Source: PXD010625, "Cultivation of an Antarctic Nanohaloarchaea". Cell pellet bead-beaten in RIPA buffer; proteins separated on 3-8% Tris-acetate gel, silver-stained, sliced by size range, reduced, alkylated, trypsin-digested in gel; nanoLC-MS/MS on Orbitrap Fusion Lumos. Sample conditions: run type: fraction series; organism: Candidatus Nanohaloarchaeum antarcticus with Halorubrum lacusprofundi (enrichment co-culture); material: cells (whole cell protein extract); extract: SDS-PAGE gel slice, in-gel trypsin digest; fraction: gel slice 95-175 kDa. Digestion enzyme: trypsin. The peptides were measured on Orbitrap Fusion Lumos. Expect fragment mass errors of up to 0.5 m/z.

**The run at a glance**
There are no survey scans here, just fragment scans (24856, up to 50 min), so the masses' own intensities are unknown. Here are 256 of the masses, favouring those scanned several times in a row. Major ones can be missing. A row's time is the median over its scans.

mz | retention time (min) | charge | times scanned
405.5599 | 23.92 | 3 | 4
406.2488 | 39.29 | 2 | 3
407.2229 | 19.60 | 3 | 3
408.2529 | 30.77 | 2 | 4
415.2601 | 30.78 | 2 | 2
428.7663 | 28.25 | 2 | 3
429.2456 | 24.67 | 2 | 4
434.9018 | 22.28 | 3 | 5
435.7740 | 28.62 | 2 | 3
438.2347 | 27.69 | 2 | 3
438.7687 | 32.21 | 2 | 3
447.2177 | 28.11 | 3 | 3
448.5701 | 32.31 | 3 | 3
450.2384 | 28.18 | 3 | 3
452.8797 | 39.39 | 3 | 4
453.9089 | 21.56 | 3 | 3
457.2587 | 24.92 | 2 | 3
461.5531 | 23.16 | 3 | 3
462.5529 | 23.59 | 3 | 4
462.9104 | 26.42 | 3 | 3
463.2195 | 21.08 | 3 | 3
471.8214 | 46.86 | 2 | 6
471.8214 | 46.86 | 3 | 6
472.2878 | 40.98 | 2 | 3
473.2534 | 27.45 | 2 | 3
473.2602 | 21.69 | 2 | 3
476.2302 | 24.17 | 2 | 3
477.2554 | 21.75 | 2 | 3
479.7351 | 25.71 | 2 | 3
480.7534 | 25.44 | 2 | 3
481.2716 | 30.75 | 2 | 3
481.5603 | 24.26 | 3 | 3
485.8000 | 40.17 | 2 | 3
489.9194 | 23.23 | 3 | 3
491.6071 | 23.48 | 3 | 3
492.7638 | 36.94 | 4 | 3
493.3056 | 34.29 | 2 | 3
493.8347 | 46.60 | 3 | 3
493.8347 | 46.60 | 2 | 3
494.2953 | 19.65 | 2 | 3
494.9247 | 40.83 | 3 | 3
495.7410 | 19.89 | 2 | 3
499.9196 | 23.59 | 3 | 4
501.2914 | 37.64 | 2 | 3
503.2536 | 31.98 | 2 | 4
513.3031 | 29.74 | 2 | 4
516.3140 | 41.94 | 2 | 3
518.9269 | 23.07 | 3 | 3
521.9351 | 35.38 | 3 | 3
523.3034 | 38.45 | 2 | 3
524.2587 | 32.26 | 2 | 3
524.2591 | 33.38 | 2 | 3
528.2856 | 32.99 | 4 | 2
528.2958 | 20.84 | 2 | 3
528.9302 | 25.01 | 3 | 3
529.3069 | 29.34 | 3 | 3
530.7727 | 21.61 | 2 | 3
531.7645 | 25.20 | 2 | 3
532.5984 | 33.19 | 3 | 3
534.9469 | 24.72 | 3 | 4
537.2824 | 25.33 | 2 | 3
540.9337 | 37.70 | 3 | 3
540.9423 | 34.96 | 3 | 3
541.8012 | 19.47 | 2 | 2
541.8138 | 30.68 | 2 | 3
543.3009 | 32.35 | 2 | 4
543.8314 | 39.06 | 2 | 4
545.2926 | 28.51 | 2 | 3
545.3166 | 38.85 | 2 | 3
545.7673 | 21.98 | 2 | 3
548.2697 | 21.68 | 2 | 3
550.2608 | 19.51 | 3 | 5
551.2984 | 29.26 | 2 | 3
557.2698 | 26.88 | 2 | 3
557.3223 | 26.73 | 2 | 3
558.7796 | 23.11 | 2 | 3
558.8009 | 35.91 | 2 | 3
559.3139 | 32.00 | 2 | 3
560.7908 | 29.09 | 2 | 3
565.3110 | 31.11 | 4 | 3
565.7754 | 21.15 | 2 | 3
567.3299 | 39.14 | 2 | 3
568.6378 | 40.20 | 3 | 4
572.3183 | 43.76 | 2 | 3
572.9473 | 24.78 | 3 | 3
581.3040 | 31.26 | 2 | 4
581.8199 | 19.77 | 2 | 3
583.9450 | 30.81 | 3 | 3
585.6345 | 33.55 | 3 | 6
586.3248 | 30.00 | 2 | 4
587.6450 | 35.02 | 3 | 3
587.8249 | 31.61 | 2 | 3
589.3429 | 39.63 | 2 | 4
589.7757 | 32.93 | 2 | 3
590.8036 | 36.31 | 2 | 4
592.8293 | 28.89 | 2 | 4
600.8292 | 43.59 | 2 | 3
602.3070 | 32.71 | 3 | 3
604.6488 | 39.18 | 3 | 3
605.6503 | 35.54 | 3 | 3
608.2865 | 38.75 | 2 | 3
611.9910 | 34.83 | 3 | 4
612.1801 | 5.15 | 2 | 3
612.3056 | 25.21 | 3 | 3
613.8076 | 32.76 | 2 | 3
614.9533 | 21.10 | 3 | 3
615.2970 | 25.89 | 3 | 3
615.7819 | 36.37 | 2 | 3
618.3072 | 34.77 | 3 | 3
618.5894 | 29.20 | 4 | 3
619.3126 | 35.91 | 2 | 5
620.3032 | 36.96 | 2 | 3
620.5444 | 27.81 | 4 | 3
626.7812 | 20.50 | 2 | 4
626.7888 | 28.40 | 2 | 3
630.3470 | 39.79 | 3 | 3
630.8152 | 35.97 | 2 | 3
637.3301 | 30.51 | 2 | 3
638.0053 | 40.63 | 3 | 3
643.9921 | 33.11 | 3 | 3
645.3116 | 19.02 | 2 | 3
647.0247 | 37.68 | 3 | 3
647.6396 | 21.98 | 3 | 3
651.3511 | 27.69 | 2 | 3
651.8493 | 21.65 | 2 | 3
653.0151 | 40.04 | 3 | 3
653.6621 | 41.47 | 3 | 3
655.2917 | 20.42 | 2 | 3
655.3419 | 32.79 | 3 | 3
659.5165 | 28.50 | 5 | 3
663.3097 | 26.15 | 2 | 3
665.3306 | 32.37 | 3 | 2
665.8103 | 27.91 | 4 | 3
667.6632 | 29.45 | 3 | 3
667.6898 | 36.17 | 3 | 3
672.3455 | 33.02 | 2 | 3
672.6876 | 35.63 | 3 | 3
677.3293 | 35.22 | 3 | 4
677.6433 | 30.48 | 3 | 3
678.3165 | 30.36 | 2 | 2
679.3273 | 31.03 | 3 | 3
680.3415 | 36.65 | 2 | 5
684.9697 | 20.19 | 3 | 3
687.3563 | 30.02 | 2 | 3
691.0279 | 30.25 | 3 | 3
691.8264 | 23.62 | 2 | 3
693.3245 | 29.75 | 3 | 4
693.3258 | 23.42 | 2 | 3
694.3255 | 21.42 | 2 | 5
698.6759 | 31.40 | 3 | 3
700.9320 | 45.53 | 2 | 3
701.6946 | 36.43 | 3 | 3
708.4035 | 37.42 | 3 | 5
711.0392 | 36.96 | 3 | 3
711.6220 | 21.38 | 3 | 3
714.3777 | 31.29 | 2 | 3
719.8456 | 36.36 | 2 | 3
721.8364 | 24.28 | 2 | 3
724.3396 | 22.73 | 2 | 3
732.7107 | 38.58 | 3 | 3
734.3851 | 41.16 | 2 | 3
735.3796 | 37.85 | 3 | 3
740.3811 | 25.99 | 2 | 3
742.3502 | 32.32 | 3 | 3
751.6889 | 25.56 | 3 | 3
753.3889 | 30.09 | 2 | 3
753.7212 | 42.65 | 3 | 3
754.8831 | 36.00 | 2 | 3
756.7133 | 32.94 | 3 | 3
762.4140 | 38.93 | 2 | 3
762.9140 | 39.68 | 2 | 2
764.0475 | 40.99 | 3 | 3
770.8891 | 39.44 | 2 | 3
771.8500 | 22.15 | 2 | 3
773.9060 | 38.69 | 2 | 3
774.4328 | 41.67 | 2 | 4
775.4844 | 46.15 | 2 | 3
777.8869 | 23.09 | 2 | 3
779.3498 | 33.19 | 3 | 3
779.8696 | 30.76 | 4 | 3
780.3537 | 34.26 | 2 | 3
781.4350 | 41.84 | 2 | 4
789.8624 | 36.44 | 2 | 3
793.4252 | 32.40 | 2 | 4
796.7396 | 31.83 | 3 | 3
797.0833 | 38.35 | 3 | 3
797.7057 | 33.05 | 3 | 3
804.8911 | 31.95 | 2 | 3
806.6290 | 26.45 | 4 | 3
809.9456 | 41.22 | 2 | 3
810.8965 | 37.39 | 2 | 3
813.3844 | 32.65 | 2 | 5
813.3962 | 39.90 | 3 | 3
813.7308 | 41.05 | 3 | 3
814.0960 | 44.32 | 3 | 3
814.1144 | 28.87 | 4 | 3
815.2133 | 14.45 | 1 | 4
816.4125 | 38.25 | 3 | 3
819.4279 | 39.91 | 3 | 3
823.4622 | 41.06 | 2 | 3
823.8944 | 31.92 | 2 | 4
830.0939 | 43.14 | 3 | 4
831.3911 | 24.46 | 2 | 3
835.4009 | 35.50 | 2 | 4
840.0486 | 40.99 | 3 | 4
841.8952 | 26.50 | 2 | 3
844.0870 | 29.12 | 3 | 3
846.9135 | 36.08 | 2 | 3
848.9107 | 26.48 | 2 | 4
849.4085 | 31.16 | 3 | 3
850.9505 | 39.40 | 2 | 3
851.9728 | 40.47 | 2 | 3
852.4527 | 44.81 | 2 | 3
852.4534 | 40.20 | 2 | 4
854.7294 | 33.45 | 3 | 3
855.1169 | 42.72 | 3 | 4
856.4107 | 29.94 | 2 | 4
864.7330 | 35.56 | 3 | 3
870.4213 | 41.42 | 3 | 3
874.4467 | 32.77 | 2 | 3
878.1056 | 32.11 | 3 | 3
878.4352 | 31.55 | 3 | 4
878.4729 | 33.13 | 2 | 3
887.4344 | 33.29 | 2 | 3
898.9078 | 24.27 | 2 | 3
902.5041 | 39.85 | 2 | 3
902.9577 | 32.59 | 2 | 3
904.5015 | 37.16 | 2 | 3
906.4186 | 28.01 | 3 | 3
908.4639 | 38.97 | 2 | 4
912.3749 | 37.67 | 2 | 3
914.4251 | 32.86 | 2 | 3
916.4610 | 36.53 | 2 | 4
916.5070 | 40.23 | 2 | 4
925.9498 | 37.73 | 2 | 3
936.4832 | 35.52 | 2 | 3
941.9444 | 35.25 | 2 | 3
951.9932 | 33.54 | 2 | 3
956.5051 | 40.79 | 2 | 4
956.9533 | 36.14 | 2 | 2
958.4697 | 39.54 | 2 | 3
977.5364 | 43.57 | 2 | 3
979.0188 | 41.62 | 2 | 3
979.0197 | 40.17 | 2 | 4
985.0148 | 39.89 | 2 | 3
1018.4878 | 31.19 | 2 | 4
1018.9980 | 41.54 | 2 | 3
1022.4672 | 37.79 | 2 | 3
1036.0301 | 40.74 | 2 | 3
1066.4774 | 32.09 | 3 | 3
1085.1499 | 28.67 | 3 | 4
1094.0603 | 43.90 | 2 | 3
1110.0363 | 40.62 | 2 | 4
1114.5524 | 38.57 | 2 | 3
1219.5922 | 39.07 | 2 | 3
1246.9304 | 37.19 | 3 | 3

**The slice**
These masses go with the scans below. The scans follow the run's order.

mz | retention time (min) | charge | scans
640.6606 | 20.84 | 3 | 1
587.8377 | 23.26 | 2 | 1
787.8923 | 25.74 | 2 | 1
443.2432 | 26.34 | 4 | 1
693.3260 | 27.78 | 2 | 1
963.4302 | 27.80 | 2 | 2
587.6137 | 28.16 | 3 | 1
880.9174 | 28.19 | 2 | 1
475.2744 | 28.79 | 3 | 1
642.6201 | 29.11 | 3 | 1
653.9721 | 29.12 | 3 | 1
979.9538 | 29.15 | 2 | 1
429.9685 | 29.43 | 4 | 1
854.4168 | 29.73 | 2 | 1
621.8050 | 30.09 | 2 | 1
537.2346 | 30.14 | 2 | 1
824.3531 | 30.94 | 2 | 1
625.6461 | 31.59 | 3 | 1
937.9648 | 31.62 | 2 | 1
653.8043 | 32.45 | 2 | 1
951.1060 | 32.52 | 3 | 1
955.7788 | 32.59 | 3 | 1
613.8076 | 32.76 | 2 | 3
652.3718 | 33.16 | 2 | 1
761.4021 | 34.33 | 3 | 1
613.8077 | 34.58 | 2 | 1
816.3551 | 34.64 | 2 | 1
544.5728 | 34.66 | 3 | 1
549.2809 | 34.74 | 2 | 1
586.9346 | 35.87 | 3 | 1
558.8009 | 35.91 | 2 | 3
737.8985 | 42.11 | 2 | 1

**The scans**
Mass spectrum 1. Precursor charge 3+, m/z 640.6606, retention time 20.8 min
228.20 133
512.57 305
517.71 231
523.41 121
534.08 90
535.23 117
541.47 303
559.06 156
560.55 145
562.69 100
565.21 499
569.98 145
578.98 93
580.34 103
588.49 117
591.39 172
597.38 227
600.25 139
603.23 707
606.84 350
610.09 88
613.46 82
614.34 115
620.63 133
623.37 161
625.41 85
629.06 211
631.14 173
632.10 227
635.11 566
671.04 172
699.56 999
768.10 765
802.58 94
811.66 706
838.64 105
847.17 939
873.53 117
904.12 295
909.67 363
Leading candidate: LNASHGTTAHREEVIER - 99%
Annotation: {"y12(2+)": 699.56, "y15(2+)": 847.17, "y13(2+)": 768.10, "y16(3+)": 603.23, "y14(2+)": 811.66, "y13(3+)": 512.57, "y14(3+)": 541.47, "y16(2+)": 904.12, "y11(2+)": 671.04, "y9(2+)": 569.98, "b2": 228.20, "y10(2+)": 620.63, "b5": 523.41, "b16(2+)": 873.53, "b6": 580.34, "y14-H2O(2+)": 802.58}

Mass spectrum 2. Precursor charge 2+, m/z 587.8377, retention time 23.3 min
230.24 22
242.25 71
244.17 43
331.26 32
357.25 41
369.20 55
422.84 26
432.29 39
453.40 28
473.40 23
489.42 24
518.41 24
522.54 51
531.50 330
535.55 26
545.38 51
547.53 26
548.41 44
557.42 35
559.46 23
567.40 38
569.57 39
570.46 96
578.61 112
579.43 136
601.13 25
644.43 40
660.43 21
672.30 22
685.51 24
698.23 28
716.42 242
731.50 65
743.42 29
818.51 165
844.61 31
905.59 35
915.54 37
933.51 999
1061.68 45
Leading candidate: LKDSSVITSPK - 99%
Annotation: {"y9": 933.51, "y10(2+)": 531.50, "y8": 818.51, "prec-H2O(2+)": 578.61, "b2": 242.25, "y7": 731.50, "y5": 545.38, "y10": 1061.68, "y2": 244.17, "b3": 357.25, "y6": 644.43, "y4": 432.29, "y9-H2O": 915.54, "y3": 331.26, "b8": 844.61, "b7": 743.42}

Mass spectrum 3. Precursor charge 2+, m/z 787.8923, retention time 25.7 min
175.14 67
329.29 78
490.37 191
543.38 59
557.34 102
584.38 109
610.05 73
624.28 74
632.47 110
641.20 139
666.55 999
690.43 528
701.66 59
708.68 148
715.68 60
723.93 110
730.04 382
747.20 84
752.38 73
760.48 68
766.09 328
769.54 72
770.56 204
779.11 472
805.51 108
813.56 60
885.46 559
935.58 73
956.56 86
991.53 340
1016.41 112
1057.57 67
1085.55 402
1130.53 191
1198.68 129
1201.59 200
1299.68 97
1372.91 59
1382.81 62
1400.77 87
Leading candidate: AGDIARGEDAELTTR - 99%
Annotation: {"y12(2+)": 666.55, "b9": 885.46, "y6": 690.43, "prec-H2O(2+)": 779.11, "b11": 1085.55, "y9": 991.53, "b8": 770.56, "y11-NH3": 1201.59, "y4": 490.37, "y10-NH3": 1130.53, "b12": 1198.68, "y13(2+)": 723.93, "b6": 584.38, "y7": 805.51, "b13": 1299.68, "b14": 1400.77, "b10": 956.56, "a4": 329.29, "b7-NH3": 624.28, "y11(2+)": 610.05, "b8-H2O": 752.38, "a11": 1057.57, "y1": 175.14, "b14-H2O": 1382.81, "b11(2+)": 543.38}

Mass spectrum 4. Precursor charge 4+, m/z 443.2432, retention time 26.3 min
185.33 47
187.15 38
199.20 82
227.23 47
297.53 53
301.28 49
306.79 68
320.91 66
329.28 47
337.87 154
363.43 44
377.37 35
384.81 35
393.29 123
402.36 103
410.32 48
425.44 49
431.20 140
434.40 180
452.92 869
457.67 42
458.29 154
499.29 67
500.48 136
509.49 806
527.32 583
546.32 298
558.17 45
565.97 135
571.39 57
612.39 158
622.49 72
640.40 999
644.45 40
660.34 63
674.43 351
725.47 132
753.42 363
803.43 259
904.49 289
Leading candidate: SRGPELIITEKDNAAR - 99%
Annotation: {"b6": 640.40, "y8(2+)": 452.92, "y9(2+)": 509.49, "b5": 527.32, "b7": 753.42, "y6": 674.43, "y5": 546.32, "y8": 904.49, "y7": 803.43, "a6": 612.39, "y6(2+)": 337.87, "y12(3+)": 458.29, "y4": 431.20, "y9-H2O(2+)": 500.48, "y10(2+)": 565.97, "a7": 725.47, "y7(2+)": 402.36, "a5": 499.29, "b6(2+)": 320.91, "b3": 301.28, "b2-NH3": 227.23, "b7(2+)": 377.37}

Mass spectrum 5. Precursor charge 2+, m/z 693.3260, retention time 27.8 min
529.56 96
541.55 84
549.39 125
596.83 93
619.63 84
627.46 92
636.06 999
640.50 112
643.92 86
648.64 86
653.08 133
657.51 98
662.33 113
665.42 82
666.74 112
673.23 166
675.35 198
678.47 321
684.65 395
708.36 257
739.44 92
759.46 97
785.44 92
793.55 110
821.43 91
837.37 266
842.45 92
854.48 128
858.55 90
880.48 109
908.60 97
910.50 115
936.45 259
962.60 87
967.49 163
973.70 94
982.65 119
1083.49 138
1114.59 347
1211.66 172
Leading candidate: DRFSSDEVFQR - 99%
Annotation: {"y10(2+)": 636.06, "prec-H2O(2+)": 684.65, "y9": 1114.59, "y5": 678.47, "b7": 837.37, "b8": 936.45, "b6": 708.36, "b10": 1211.66, "y8": 967.49, "b9": 1083.49, "y4": 549.39, "y6": 793.55, "y7": 880.48}

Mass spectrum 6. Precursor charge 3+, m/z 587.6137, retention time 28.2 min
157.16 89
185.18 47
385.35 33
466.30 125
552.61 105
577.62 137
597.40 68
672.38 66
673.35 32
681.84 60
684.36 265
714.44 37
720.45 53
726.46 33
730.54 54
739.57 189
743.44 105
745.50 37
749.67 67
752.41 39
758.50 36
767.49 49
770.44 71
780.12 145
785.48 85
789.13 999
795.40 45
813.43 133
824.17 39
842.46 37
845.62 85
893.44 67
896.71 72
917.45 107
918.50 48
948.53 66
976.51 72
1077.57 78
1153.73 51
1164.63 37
Leading candidate: no reliable match

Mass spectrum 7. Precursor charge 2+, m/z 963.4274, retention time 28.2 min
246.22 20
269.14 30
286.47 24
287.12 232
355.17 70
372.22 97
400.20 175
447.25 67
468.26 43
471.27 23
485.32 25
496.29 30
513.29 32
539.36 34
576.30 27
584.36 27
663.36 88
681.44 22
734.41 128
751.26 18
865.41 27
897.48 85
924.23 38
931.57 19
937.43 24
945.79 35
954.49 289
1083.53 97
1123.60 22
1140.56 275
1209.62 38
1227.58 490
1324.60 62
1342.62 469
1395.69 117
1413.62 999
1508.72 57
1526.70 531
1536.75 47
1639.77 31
Leading candidate: N[+0.9840]GNIIADSGEGYASESNAR - 80%; else NGN[+0.9840]IIADSGEGYASESNAR - 15%
Annotation for the first candidate: {"y14": 1413.62, "y15": 1526.70, "y12": 1227.58, "y13": 1342.62, "y11": 1140.56, "b3": 287.12, "b4": 400.20, "y7": 734.41, "y14-H2O": 1395.69, "a4": 372.22, "y10": 1083.53, "y6": 663.36, "y8": 897.48, "y4": 447.25, "y13-H2O": 1324.60, "y15-H2O": 1508.72, "y12-H2O": 1209.62, "b5": 513.29, "y16": 1639.77, "b3-H2O": 269.14, "b5-NH3": 496.29, "y5": 576.30, "b6": 584.36, "a5": 485.32, "y9-NH3": 937.43, "y11-NH3": 1123.60, "b7-H2O": 681.44, "y2": 246.22}

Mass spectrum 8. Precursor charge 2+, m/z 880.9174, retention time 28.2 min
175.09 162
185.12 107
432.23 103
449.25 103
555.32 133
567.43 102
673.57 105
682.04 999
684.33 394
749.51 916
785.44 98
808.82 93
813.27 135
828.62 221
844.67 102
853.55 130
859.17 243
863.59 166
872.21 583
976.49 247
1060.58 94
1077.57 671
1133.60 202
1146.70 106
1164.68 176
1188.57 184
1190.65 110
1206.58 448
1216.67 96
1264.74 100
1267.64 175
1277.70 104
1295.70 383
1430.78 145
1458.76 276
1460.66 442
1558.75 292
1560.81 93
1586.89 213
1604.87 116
Leading candidate: unassigned

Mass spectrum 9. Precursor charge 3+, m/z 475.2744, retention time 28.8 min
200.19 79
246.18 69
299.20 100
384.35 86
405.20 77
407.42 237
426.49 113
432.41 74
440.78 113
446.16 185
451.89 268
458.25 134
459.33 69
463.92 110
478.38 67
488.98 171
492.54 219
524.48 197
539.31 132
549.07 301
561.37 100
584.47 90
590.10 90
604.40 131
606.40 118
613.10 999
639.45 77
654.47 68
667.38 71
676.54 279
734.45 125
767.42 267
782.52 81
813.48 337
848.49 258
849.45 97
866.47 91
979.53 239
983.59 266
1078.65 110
Leading candidate: AKGAIGIHDLAMVK - 99%
Annotation: {"y12(2+)": 613.10, "y7": 813.48, "y10(2+)": 549.07, "y6": 676.54, "y13(3+)": 451.89, "y9": 983.59, "y7(2+)": 407.42, "y9(2+)": 492.54, "b11(2+)": 524.48, "b10(2+)": 488.98, "y8(2+)": 463.92, "y10-H2O": 1078.65, "y5": 561.37, "y11(2+)": 584.47, "b12(2+)": 590.10, "b2": 200.19, "b13(2+)": 639.45, "b9(2+)": 432.41, "y2": 246.18}

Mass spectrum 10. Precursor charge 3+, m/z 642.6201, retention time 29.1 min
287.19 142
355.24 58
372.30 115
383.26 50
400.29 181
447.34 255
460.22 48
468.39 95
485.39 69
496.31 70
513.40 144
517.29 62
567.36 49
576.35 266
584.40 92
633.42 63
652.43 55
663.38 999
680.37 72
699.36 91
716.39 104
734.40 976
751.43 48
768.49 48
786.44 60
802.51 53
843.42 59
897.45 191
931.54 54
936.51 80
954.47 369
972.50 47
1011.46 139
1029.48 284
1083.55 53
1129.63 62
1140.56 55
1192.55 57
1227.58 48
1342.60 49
Leading candidate: N[+0.9840]GNIIADSGEGYASESNAR - 60%; else NGN[+0.9840]IIADSGEGYASESNAR - 30%
Annotation for the first candidate: {"y6": 663.38, "y7": 734.40, "y9": 954.47, "b11": 1029.48, "y5": 576.35, "y4": 447.34, "y8": 897.45, "b4": 400.29, "b5": 513.40, "b3": 287.19, "b11-H2O": 1011.46, "a4": 372.30, "y7-H2O": 716.39, "b6": 584.40, "b7": 699.36, "y9-H2O": 936.51, "b5-NH3": 496.31, "a5": 485.39, "b8": 786.44, "b9": 843.42, "b12": 1192.55, "y11": 1140.56, "y10": 1083.55, "b4-NH3": 383.26, "b6-NH3": 567.36, "y13": 1342.60, "b8-H2O": 768.49, "y12": 1227.58, "b10": 972.50}

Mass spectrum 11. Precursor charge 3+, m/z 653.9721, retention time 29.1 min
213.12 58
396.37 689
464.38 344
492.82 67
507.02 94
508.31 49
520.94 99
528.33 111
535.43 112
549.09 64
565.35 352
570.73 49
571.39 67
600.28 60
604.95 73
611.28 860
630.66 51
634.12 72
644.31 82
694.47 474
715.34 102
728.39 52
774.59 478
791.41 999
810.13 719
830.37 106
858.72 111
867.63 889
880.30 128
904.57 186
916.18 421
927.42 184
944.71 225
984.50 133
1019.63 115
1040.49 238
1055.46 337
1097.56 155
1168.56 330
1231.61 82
Leading candidate: AGPDAC[+57.0215]RPDDLPEGYGLR isolated at M+1 - 99%
Annotation: {"y7": 791.41, "y15(2+)": 867.63, "y16(3+)": 611.28, "y14(2+)": 810.13, "y7(2+)": 396.37, "y13(2+)": 774.59, "y6 or y12(2+)": 694.47, "y16(2+)": 916.18, "y5": 565.35, "b10": 1055.46, "b11": 1168.56, "y17(2+)": 944.71, "y8": 904.57, "y9": 1019.63, "b10(2+)": 528.33, "y11": 1231.61, "b7": 728.39, "y4": 508.31}

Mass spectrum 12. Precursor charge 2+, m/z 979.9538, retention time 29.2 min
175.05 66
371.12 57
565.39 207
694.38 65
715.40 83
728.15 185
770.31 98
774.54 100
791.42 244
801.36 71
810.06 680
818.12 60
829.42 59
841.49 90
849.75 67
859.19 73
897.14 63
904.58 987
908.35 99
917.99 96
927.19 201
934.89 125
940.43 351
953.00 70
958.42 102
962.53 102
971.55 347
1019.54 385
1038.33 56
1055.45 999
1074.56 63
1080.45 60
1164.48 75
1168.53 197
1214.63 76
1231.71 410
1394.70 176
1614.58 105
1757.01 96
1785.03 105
Leading candidate: AGPDAC[+57.0215]RPDDLPEGYGLR - 99%
Annotation: {"b10": 1055.45, "y8": 904.58, "y14(2+)": 810.06, "y11": 1231.71, "y9": 1019.54, "b9": 940.43, "y7": 791.42, "y5": 565.39, "b11": 1168.53, "b7": 728.15, "b13": 1394.70, "b17": 1785.03, "b15": 1614.58, "y13(2+) or y7-NH3": 774.54, "y11-NH3": 1214.63, "y1": 175.05, "y6": 694.38, "b10-NH3": 1038.33}

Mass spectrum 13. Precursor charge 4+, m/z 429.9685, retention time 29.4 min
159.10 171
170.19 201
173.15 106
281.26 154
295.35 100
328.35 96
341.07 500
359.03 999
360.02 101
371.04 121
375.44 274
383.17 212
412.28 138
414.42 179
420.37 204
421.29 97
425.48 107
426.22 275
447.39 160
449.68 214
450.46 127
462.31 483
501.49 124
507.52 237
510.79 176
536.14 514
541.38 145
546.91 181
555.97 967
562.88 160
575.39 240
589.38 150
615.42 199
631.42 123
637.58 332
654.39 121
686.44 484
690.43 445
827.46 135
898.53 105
Leading candidate: WGAKYPDAHDLSSLR isolated at M+1 - 99%
Annotation: {"y10(2+)": 555.97, "b6-NH3": 686.44, "y4": 462.31, "y6": 690.43, "y11(2+)": 637.58, "b4-NH3": 426.22, "y5": 575.39, "y9(2+)": 507.52, "y8(2+)": 449.68, "y7(2+)": 414.42, "y14(3+)": 510.79, "imm(W)": 159.10, "b5-NH3": 589.38, "y7": 827.46, "y10(3+)": 371.04, "y8": 898.53}

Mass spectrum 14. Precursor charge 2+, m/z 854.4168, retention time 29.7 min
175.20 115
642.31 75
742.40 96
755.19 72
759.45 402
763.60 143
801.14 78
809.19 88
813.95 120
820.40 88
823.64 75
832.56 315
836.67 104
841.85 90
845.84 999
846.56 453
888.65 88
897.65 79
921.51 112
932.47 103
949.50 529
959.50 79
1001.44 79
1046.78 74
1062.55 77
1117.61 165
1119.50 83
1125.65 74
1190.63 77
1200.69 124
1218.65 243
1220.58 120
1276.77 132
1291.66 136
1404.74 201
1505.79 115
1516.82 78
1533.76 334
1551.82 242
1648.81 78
Leading candidate: RFLATC[+57.0215]AEPATWER - 99%
Annotation: {"prec-H2O(2+)": 845.84, "b8": 949.50, "y6": 759.45, "b13": 1533.76, "b11": 1218.65, "y13": 1551.82, "y12 or b12": 1404.74, "b10": 1117.61, "y11": 1291.66, "b11-H2O": 1200.69, "y10": 1220.58, "a13": 1505.79, "y1": 175.20, "a8": 921.51, "b8-NH3": 932.47, "y6-NH3": 742.40, "y7": 888.65, "b7": 820.40, "y9": 1119.50, "y8": 959.50, "b13-NH3": 1516.82, "a11": 1190.63}

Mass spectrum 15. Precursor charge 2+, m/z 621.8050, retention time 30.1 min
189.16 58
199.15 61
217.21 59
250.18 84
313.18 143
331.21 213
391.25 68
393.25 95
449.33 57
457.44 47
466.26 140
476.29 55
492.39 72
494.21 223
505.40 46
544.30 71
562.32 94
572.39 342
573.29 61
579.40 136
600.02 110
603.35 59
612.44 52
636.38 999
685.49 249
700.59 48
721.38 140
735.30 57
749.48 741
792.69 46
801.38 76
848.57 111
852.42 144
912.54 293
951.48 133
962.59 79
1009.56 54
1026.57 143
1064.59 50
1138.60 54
Leading candidate: DTNYLGSVM[+15.9949]VK - 99%
Annotation: {"y6": 636.38, "y7": 749.48, "y8": 912.54, "b4": 494.21, "b3": 331.21, "y9": 1026.57, "b3-H2O": 313.18, "a4": 466.26, "y5": 579.40, "y3": 393.25, "y5-NH3": 562.32, "y4": 492.39, "b2-H2O": 199.15, "b2": 217.21, "a2": 189.16, "b4-H2O": 476.29, "y9-NH3": 1009.56}

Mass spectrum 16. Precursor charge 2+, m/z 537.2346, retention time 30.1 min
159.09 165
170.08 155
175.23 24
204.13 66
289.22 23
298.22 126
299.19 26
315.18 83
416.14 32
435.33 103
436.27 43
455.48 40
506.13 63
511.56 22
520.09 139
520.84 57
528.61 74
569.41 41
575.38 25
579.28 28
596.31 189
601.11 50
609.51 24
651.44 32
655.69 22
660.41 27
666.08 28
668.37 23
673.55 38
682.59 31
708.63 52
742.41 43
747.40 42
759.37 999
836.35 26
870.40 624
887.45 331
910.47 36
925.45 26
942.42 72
Leading candidate: WQYC[+57.0215]FNR - 99%
Annotation: {"y5": 759.37, "y6-NH3": 870.40, "y6": 887.45, "y4": 596.31, "b2-NH3": 298.22, "b2": 315.18, "y5-NH3": 742.41, "y3": 436.27, "y4-NH3": 579.28, "y1": 175.23, "y2": 289.22}

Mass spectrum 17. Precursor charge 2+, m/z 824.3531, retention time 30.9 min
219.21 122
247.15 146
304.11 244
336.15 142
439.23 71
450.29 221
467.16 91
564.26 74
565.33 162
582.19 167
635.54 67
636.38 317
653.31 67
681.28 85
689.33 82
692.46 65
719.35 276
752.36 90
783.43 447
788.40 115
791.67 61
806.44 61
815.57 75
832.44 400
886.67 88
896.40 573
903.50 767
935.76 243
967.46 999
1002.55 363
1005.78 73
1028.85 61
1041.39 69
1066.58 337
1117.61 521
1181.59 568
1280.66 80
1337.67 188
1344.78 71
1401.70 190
Leading candidate: DMGYDVALM[+15.9949]ADSTSR - 99%
Annotation: {"y9": 967.46, "y8": 896.40, "y11": 1181.59, "y7": 783.43, "y10": 1066.58, "y6": 636.38, "b3": 304.11, "y4": 450.29, "y13": 1401.70, "b5": 582.19, "y5": 565.33, "b2": 247.15, "a2": 219.21, "b4": 467.16, "b7": 752.36, "b6": 681.28, "prec-H2O(2+)": 815.57, "b5-H2O": 564.26, "a4": 439.23, "y12": 1344.78, "a6": 653.31, "y13-H2O(2+)": 692.46}

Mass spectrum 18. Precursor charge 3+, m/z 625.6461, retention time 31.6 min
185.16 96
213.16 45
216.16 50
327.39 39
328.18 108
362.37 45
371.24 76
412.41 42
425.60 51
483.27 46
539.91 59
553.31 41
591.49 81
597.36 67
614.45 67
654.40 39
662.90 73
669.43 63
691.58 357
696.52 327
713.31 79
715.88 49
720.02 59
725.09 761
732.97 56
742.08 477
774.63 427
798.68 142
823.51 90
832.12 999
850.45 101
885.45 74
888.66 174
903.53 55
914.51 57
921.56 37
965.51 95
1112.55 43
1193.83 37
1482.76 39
Leading candidate: VLDVGPLGEGDERFSER - 99%
Annotation: {"y15(2+)": 832.12, "y13(2+)": 725.09, "y14(2+)": 774.63, "y12(2+)": 696.52, "y16(2+)": 888.66, "b3": 328.18, "a2": 185.16, "y6": 823.51, "y10(2+) or b12(2+)": 591.49, "b13(2+)": 669.43, "y13-H2O(2+)": 715.88, "b2": 213.16, "y6(2+)": 412.41, "a6": 553.31}

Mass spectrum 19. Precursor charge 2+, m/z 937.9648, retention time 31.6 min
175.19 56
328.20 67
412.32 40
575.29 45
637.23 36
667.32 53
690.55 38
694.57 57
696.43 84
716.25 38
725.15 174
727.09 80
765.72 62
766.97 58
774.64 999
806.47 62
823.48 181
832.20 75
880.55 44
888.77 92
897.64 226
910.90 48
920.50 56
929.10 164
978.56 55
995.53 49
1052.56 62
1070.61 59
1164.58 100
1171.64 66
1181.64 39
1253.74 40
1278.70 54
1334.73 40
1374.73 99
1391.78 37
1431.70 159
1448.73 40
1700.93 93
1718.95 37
Same neutral mass as scan 18, at another charge and at about the same time. Shared peaks include that scan's b3, y6, y12(2+), y13(2+), y14(2+), y15(2+) and y16(2+).
Leading candidate: VLDVGPLGEGDERFSER - 99%
Annotation: {"y14(2+)": 774.64, "y6": 823.48, "y13(2+)": 725.15, "prec-H2O(2+)": 929.10, "y13-NH3": 1431.70, "y10-NH3": 1164.58, "y12-NH3": 1374.73, "b16": 1700.93, "y16(2+)": 888.77, "y12(2+)": 696.43, "y15(2+)": 832.20, "b3": 328.20, "y6-NH3": 806.47, "b11": 1052.56, "y1": 175.19, "y8-NH3": 978.56, "y8": 995.53, "b9": 880.55, "y13": 1448.73, "y12": 1391.78}

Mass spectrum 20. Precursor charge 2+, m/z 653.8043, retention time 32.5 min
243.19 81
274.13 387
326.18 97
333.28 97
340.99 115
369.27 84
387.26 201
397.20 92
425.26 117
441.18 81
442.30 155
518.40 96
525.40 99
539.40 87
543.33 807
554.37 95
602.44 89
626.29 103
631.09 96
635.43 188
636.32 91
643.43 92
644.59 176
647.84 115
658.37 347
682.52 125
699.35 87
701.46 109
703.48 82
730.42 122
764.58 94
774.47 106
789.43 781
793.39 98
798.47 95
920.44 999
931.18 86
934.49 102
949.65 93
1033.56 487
Leading candidate: SGELMMDPIDAK - 99%
Annotation: {"y8": 920.44, "y5": 543.33, "y7": 789.43, "y9": 1033.56, "b3": 274.13, "y6": 658.37, "b4": 387.26, "y3": 333.28, "b5": 518.40, "b4-H2O": 369.27}

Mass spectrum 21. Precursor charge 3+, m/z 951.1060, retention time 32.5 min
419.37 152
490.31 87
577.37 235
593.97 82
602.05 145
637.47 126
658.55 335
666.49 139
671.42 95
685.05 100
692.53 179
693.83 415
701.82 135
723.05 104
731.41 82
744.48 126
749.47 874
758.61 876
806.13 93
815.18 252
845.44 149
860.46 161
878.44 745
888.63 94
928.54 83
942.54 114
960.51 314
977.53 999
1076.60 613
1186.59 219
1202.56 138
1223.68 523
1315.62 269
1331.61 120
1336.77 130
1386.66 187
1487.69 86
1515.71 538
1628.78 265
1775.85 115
Leading candidate: LADC[+57.0215]QTRDPEEAELFVVEGDSAGGSAK - 99%
Annotation: {"y11": 977.53, "b13(2+)": 758.61, "y9": 749.47, "y10": 878.44, "y12": 1076.60, "b13": 1515.71, "y13": 1223.68, "b12(2+)": 693.83, "b11(2+)": 658.55, "b8": 960.51, "b11": 1315.62, "b14": 1628.78, "b14(2+)": 815.18, "y7": 577.37, "b10": 1186.59, "b12": 1386.66, "y8": 692.53, "y10-H2O": 860.46, "y5": 419.37, "b7": 845.44, "y14": 1336.77, "b15": 1775.85, "b8-H2O": 942.54, "b12-H2O(2+)": 685.05, "b6-H2O": 671.42, "b15(2+)": 888.63, "b14-H2O(2+)": 806.13, "y6": 490.31, "y9-H2O": 731.41, "b10(2+)": 593.97}

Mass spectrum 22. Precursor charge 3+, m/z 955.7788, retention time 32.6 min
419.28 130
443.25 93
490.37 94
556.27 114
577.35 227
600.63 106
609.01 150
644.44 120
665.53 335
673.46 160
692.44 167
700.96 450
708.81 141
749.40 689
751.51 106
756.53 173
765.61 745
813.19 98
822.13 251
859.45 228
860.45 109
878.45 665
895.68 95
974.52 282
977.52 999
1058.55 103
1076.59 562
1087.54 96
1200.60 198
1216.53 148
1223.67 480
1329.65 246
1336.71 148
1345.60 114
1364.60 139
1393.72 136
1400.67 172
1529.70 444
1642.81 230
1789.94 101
Leading candidate: no peptide assigned

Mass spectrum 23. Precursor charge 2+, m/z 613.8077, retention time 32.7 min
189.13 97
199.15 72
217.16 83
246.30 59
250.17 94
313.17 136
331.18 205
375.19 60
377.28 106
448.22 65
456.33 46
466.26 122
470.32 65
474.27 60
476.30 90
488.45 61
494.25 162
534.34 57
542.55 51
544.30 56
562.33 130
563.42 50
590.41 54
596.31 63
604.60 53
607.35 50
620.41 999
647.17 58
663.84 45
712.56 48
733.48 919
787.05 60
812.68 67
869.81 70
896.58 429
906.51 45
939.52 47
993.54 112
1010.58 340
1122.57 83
Relative to scan 15, this peptide measures about 15.99 Da lighter. Recurring here: that scan's b2, b3 and b4. Shifted by that mass: that scan's y3 to 377.28, y4 to 476.30, y6 to 620.41, y7 to 733.48, y8 to 896.58.
Leading candidate: DTNYLGSVMVK - 99%
Annotation: {"y6": 620.41, "y7": 733.48, "y8": 896.58, "y9": 1010.58, "b3": 331.18, "b4": 494.25, "b3-H2O": 313.17, "a4": 466.26, "y9-NH3": 993.54, "y3": 377.28, "a2": 189.13, "y4": 476.30, "b2": 217.16, "b2-H2O": 199.15, "y2": 246.30, "b5-NH3": 590.41, "b5": 607.35}

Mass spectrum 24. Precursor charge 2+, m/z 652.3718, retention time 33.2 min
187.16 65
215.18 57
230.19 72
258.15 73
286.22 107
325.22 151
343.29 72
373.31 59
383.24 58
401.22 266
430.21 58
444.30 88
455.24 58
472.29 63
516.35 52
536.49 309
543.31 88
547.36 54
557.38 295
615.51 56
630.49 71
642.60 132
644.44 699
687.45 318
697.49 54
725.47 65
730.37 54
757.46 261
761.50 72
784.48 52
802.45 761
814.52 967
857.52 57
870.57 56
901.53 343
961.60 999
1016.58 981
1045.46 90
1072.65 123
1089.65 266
Leading candidate: LTQFGISPTAIR - 50%; else ITQFGISPTAIR - 50%
Annotation for the first candidate: {"y9": 961.60, "b10": 1016.58, "y8": 814.52, "y6": 644.44, "y10-H2O(2+)": 536.49, "y5": 557.38, "y10": 1089.65, "y7": 757.46, "b3-H2O": 325.22, "y10-NH3": 1072.65, "b3": 343.29, "a2": 187.16, "b4-H2O": 472.29, "b2": 215.18, "b7-NH3": 730.37, "b5": 547.36}

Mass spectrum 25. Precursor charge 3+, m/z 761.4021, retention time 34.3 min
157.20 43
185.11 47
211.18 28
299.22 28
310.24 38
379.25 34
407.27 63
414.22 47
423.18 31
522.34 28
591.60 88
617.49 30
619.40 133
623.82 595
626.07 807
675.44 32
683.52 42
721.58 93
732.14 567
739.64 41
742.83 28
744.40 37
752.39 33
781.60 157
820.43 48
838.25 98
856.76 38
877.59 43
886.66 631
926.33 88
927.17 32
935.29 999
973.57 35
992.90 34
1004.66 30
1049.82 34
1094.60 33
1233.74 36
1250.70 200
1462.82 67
Leading candidate: ALNDPPLVPDPYTGLYRPQR - 90%
Annotation: {"y16(2+)": 935.29, "y10(2+)": 626.07, "y15(2+)": 886.66, "y16(3+)": 623.82, "y12(2+)": 732.14, "y10": 1250.70, "y13(2+)": 781.60, "y14(2+)": 838.25, "b7": 721.58, "y16-H2O(2+) or y16-NH3(2+)": 926.33, "y15(3+)": 591.60, "y12": 1462.82, "b8": 820.43, "b2": 185.11, "b4": 414.22, "y15-H2O(2+)": 877.59, "y11(2+)": 683.52, "y10-NH3": 1233.74, "y8-NH3": 973.57, "y18(2+)": 1049.82, "b3": 299.22}

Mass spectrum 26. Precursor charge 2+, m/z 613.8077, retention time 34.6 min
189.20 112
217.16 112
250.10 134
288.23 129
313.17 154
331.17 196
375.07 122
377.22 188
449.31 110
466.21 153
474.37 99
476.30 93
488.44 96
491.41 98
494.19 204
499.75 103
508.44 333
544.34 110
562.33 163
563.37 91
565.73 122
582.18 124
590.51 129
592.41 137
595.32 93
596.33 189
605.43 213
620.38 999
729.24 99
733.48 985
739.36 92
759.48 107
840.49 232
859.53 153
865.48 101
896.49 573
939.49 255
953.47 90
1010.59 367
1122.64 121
Same precursor as scan 23, but 2 min later. Shared peaks include scan 23's b3, b4, y3, y4, y6, y7, y8 and y9.
Leading candidate: DTNYLGSVMVK - 99%
Annotation: {"y6": 620.38, "y7": 733.48, "y8": 896.49, "y9": 1010.59, "b4": 494.19, "b3": 331.17, "y3": 377.22, "b3-H2O": 313.17, "a4": 466.21, "a2": 189.20, "b2": 217.16, "y4": 476.30, "y5": 563.37, "a9": 953.47}

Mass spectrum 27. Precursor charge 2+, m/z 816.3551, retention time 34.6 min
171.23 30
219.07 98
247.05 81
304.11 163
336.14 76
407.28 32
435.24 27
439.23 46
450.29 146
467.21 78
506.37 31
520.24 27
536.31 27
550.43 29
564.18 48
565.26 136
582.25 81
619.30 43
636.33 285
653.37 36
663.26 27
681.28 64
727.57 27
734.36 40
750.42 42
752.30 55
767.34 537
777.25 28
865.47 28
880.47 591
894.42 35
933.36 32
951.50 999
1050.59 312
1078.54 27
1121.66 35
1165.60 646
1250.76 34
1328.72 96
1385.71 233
Compared with scan 17, this peptide measures about 16.00 Da lighter. Shared peaks include that scan's b3, b4, b5, b6, b7, y4, y5 and y6. Moved by the same mass: that scan's y7 to 767.34, y8 to 880.47, y9 to 951.50, y10 to 1050.59, y11 to 1165.60.
Leading candidate: DMGYDVALMADSTSR - 99%
Annotation: {"y9": 951.50, "y11": 1165.60, "y8": 880.47, "y7": 767.34, "y10": 1050.59, "y6": 636.33, "y13": 1385.71, "b3": 304.11, "y4": 450.29, "y5": 565.26, "a2": 219.07, "y12": 1328.72, "b5": 582.25, "b2": 247.05, "b4": 467.21, "b6": 681.28, "b7": 752.30, "b5-H2O": 564.18, "a4": 439.23, "y6-NH3": 619.30, "b7-H2O": 734.36, "a6": 653.37, "y9-H2O": 933.36, "b8": 865.47, "b6-H2O": 663.26}

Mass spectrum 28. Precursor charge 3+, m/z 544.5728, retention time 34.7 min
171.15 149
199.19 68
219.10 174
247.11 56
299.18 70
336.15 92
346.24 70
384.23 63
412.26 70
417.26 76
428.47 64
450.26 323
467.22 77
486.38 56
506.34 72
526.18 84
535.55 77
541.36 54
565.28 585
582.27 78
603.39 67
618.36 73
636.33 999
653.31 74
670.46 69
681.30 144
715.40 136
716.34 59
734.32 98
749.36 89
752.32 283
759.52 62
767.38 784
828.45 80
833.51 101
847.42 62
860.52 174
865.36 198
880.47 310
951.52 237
Same neutral mass as scan 27, in a different charge state and at about the same time. The peaks in common include that scan's b7, b8, y4, y5, y6, y7, y8 and y9.
Leading candidate: DMGYDVALMADSTSR - 99%
Annotation: {"y6": 636.33, "y7": 767.38, "y5": 565.28, "y4": 450.26, "y8": 880.47, "b7": 752.32, "y9": 951.52, "b8": 865.36, "a2": 219.10, "b6": 681.30, "b7-H2O": 734.32, "y7-H2O": 749.36, "y10(2+)": 526.18, "b5": 582.27, "b4": 467.22, "a6": 653.31, "y6-H2O": 618.36, "y3-NH3": 346.24, "y7(2+)": 384.23, "b8-H2O": 847.42, "b2": 247.11}

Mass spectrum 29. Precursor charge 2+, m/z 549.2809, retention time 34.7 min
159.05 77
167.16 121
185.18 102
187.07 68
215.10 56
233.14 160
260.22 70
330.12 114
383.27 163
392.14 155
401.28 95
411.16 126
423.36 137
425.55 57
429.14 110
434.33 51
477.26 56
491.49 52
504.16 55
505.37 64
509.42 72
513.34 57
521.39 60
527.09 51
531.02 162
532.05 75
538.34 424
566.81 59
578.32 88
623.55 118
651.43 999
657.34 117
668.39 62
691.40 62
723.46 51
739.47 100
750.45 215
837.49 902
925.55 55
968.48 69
Leading candidate: EMSVIDYIK - 99%
Annotation: {"y5": 651.43, "y7": 837.49, "y4": 538.34, "y6": 750.45, "a2": 233.14, "y3": 423.36, "b6-H2O": 657.34, "b3-H2O": 330.12, "b4-H2O": 429.14, "y2": 260.22, "y8": 968.48, "y4-NH3": 521.39}

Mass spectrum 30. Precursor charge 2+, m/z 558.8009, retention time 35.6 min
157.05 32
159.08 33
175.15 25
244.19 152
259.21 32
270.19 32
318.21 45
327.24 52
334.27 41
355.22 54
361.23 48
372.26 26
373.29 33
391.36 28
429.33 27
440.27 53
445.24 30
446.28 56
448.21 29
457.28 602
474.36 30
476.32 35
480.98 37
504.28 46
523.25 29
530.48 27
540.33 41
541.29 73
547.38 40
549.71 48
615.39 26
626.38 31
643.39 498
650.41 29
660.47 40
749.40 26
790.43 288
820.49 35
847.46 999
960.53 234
Leading candidate: GVIGFWPANR - 99%
Annotation: {"y7": 847.46, "y4": 457.28, "y5": 643.39, "y6": 790.43, "y8": 960.53, "a5": 446.28, "y4-NH3": 440.27, "b4": 327.24, "b6": 660.47, "y8(2+)": 480.98, "imm(W)": 159.08, "b3": 270.19, "y5-NH3": 626.38, "b5": 474.36, "y9(2+)": 530.48, "y1": 175.15}

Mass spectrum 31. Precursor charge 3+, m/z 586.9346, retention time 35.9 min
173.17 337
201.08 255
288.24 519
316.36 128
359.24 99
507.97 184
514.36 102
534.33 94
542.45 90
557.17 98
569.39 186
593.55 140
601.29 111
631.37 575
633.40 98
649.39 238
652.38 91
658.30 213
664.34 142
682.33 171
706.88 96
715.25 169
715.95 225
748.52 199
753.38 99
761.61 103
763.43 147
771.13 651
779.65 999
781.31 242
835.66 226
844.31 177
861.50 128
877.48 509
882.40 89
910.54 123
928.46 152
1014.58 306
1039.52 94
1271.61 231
Leading candidate: AEENDWHVFPMDLR - 99%
Annotation: {"y12(2+)": 779.65, "y12-H2O(2+)": 771.13, "y5": 631.37, "y2": 288.24, "y7": 877.48, "a2": 173.17, "y8": 1014.58, "b2": 201.08, "y10-H2O(2+)": 649.39, "y10(2+)": 658.30, "y8(2+)": 507.97, "y13(2+)": 844.31, "y11(2+)": 715.25, "y5(2+)": 316.36, "y9(2+)": 601.29, "y4": 534.33, "b7": 882.40}

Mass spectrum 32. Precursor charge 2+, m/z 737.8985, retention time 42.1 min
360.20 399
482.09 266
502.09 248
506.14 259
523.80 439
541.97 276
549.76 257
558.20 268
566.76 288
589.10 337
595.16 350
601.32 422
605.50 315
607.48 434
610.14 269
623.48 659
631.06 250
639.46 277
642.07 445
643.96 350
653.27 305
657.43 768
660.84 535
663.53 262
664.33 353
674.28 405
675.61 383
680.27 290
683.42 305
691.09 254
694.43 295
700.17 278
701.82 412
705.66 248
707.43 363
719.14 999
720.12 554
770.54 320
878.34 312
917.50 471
Leading candidate: DITDLFLGTGLGPR - 90%
Annotation: {"y7": 657.43, "y9": 917.50, "y8": 770.54, "y7-H2O": 639.46, "b5": 558.20}

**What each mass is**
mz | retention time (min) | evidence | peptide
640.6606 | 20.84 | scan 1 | LNASHGTTAHREEVIER
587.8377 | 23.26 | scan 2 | LKDSSVITSPK
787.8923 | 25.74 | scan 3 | AGDIARGEDAELTTR
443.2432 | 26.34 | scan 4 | SRGPELIITEKDNAAR
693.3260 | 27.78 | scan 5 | DRFSSDEVFQR
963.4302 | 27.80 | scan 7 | N[+0.9840]GNIIADSGEGYASESNAR (site uncertain)
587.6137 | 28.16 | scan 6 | not assigned
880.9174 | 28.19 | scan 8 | not assigned
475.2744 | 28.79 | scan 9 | AKGAIGIHDLAMVK
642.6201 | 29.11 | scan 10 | N[+0.9840]GNIIADSGEGYASESNAR (site uncertain)
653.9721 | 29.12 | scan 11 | AGPDAC[+57.0215]RPDDLPEGYGLR isolated at M+1
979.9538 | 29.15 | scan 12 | AGPDAC[+57.0215]RPDDLPEGYGLR
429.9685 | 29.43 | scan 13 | WGAKYPDAHDLSSLR isolated at M+1
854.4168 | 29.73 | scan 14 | RFLATC[+57.0215]AEPATWER
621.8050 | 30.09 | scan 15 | DTNYLGSVM[+15.9949]VK
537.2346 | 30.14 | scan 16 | WQYC[+57.0215]FNR
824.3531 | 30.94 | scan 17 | DMGYDVALM[+15.9949]ADSTSR
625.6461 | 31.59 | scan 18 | VLDVGPLGEGDERFSER
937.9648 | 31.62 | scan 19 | VLDVGPLGEGDERFSER
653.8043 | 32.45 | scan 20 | SGELMMDPIDAK
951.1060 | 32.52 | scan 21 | LADC[+57.0215]QTRDPEEAELFVVEGDSAGGSAK
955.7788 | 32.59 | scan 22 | not assigned
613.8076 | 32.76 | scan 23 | DTNYLGSVMVK
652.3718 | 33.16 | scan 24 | LTQFGISPTAIR (I or L uncertain)
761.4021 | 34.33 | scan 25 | ALNDPPLVPDPYTGLYRPQR
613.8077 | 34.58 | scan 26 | DTNYLGSVMVK
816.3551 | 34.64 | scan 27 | DMGYDVALMADSTSR
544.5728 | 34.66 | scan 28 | DMGYDVALMADSTSR
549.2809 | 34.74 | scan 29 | EMSVIDYIK
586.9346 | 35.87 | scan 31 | AEENDWHVFPMDLR
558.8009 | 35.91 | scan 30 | GVIGFWPANR
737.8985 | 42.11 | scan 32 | DITDLFLGTGLGPR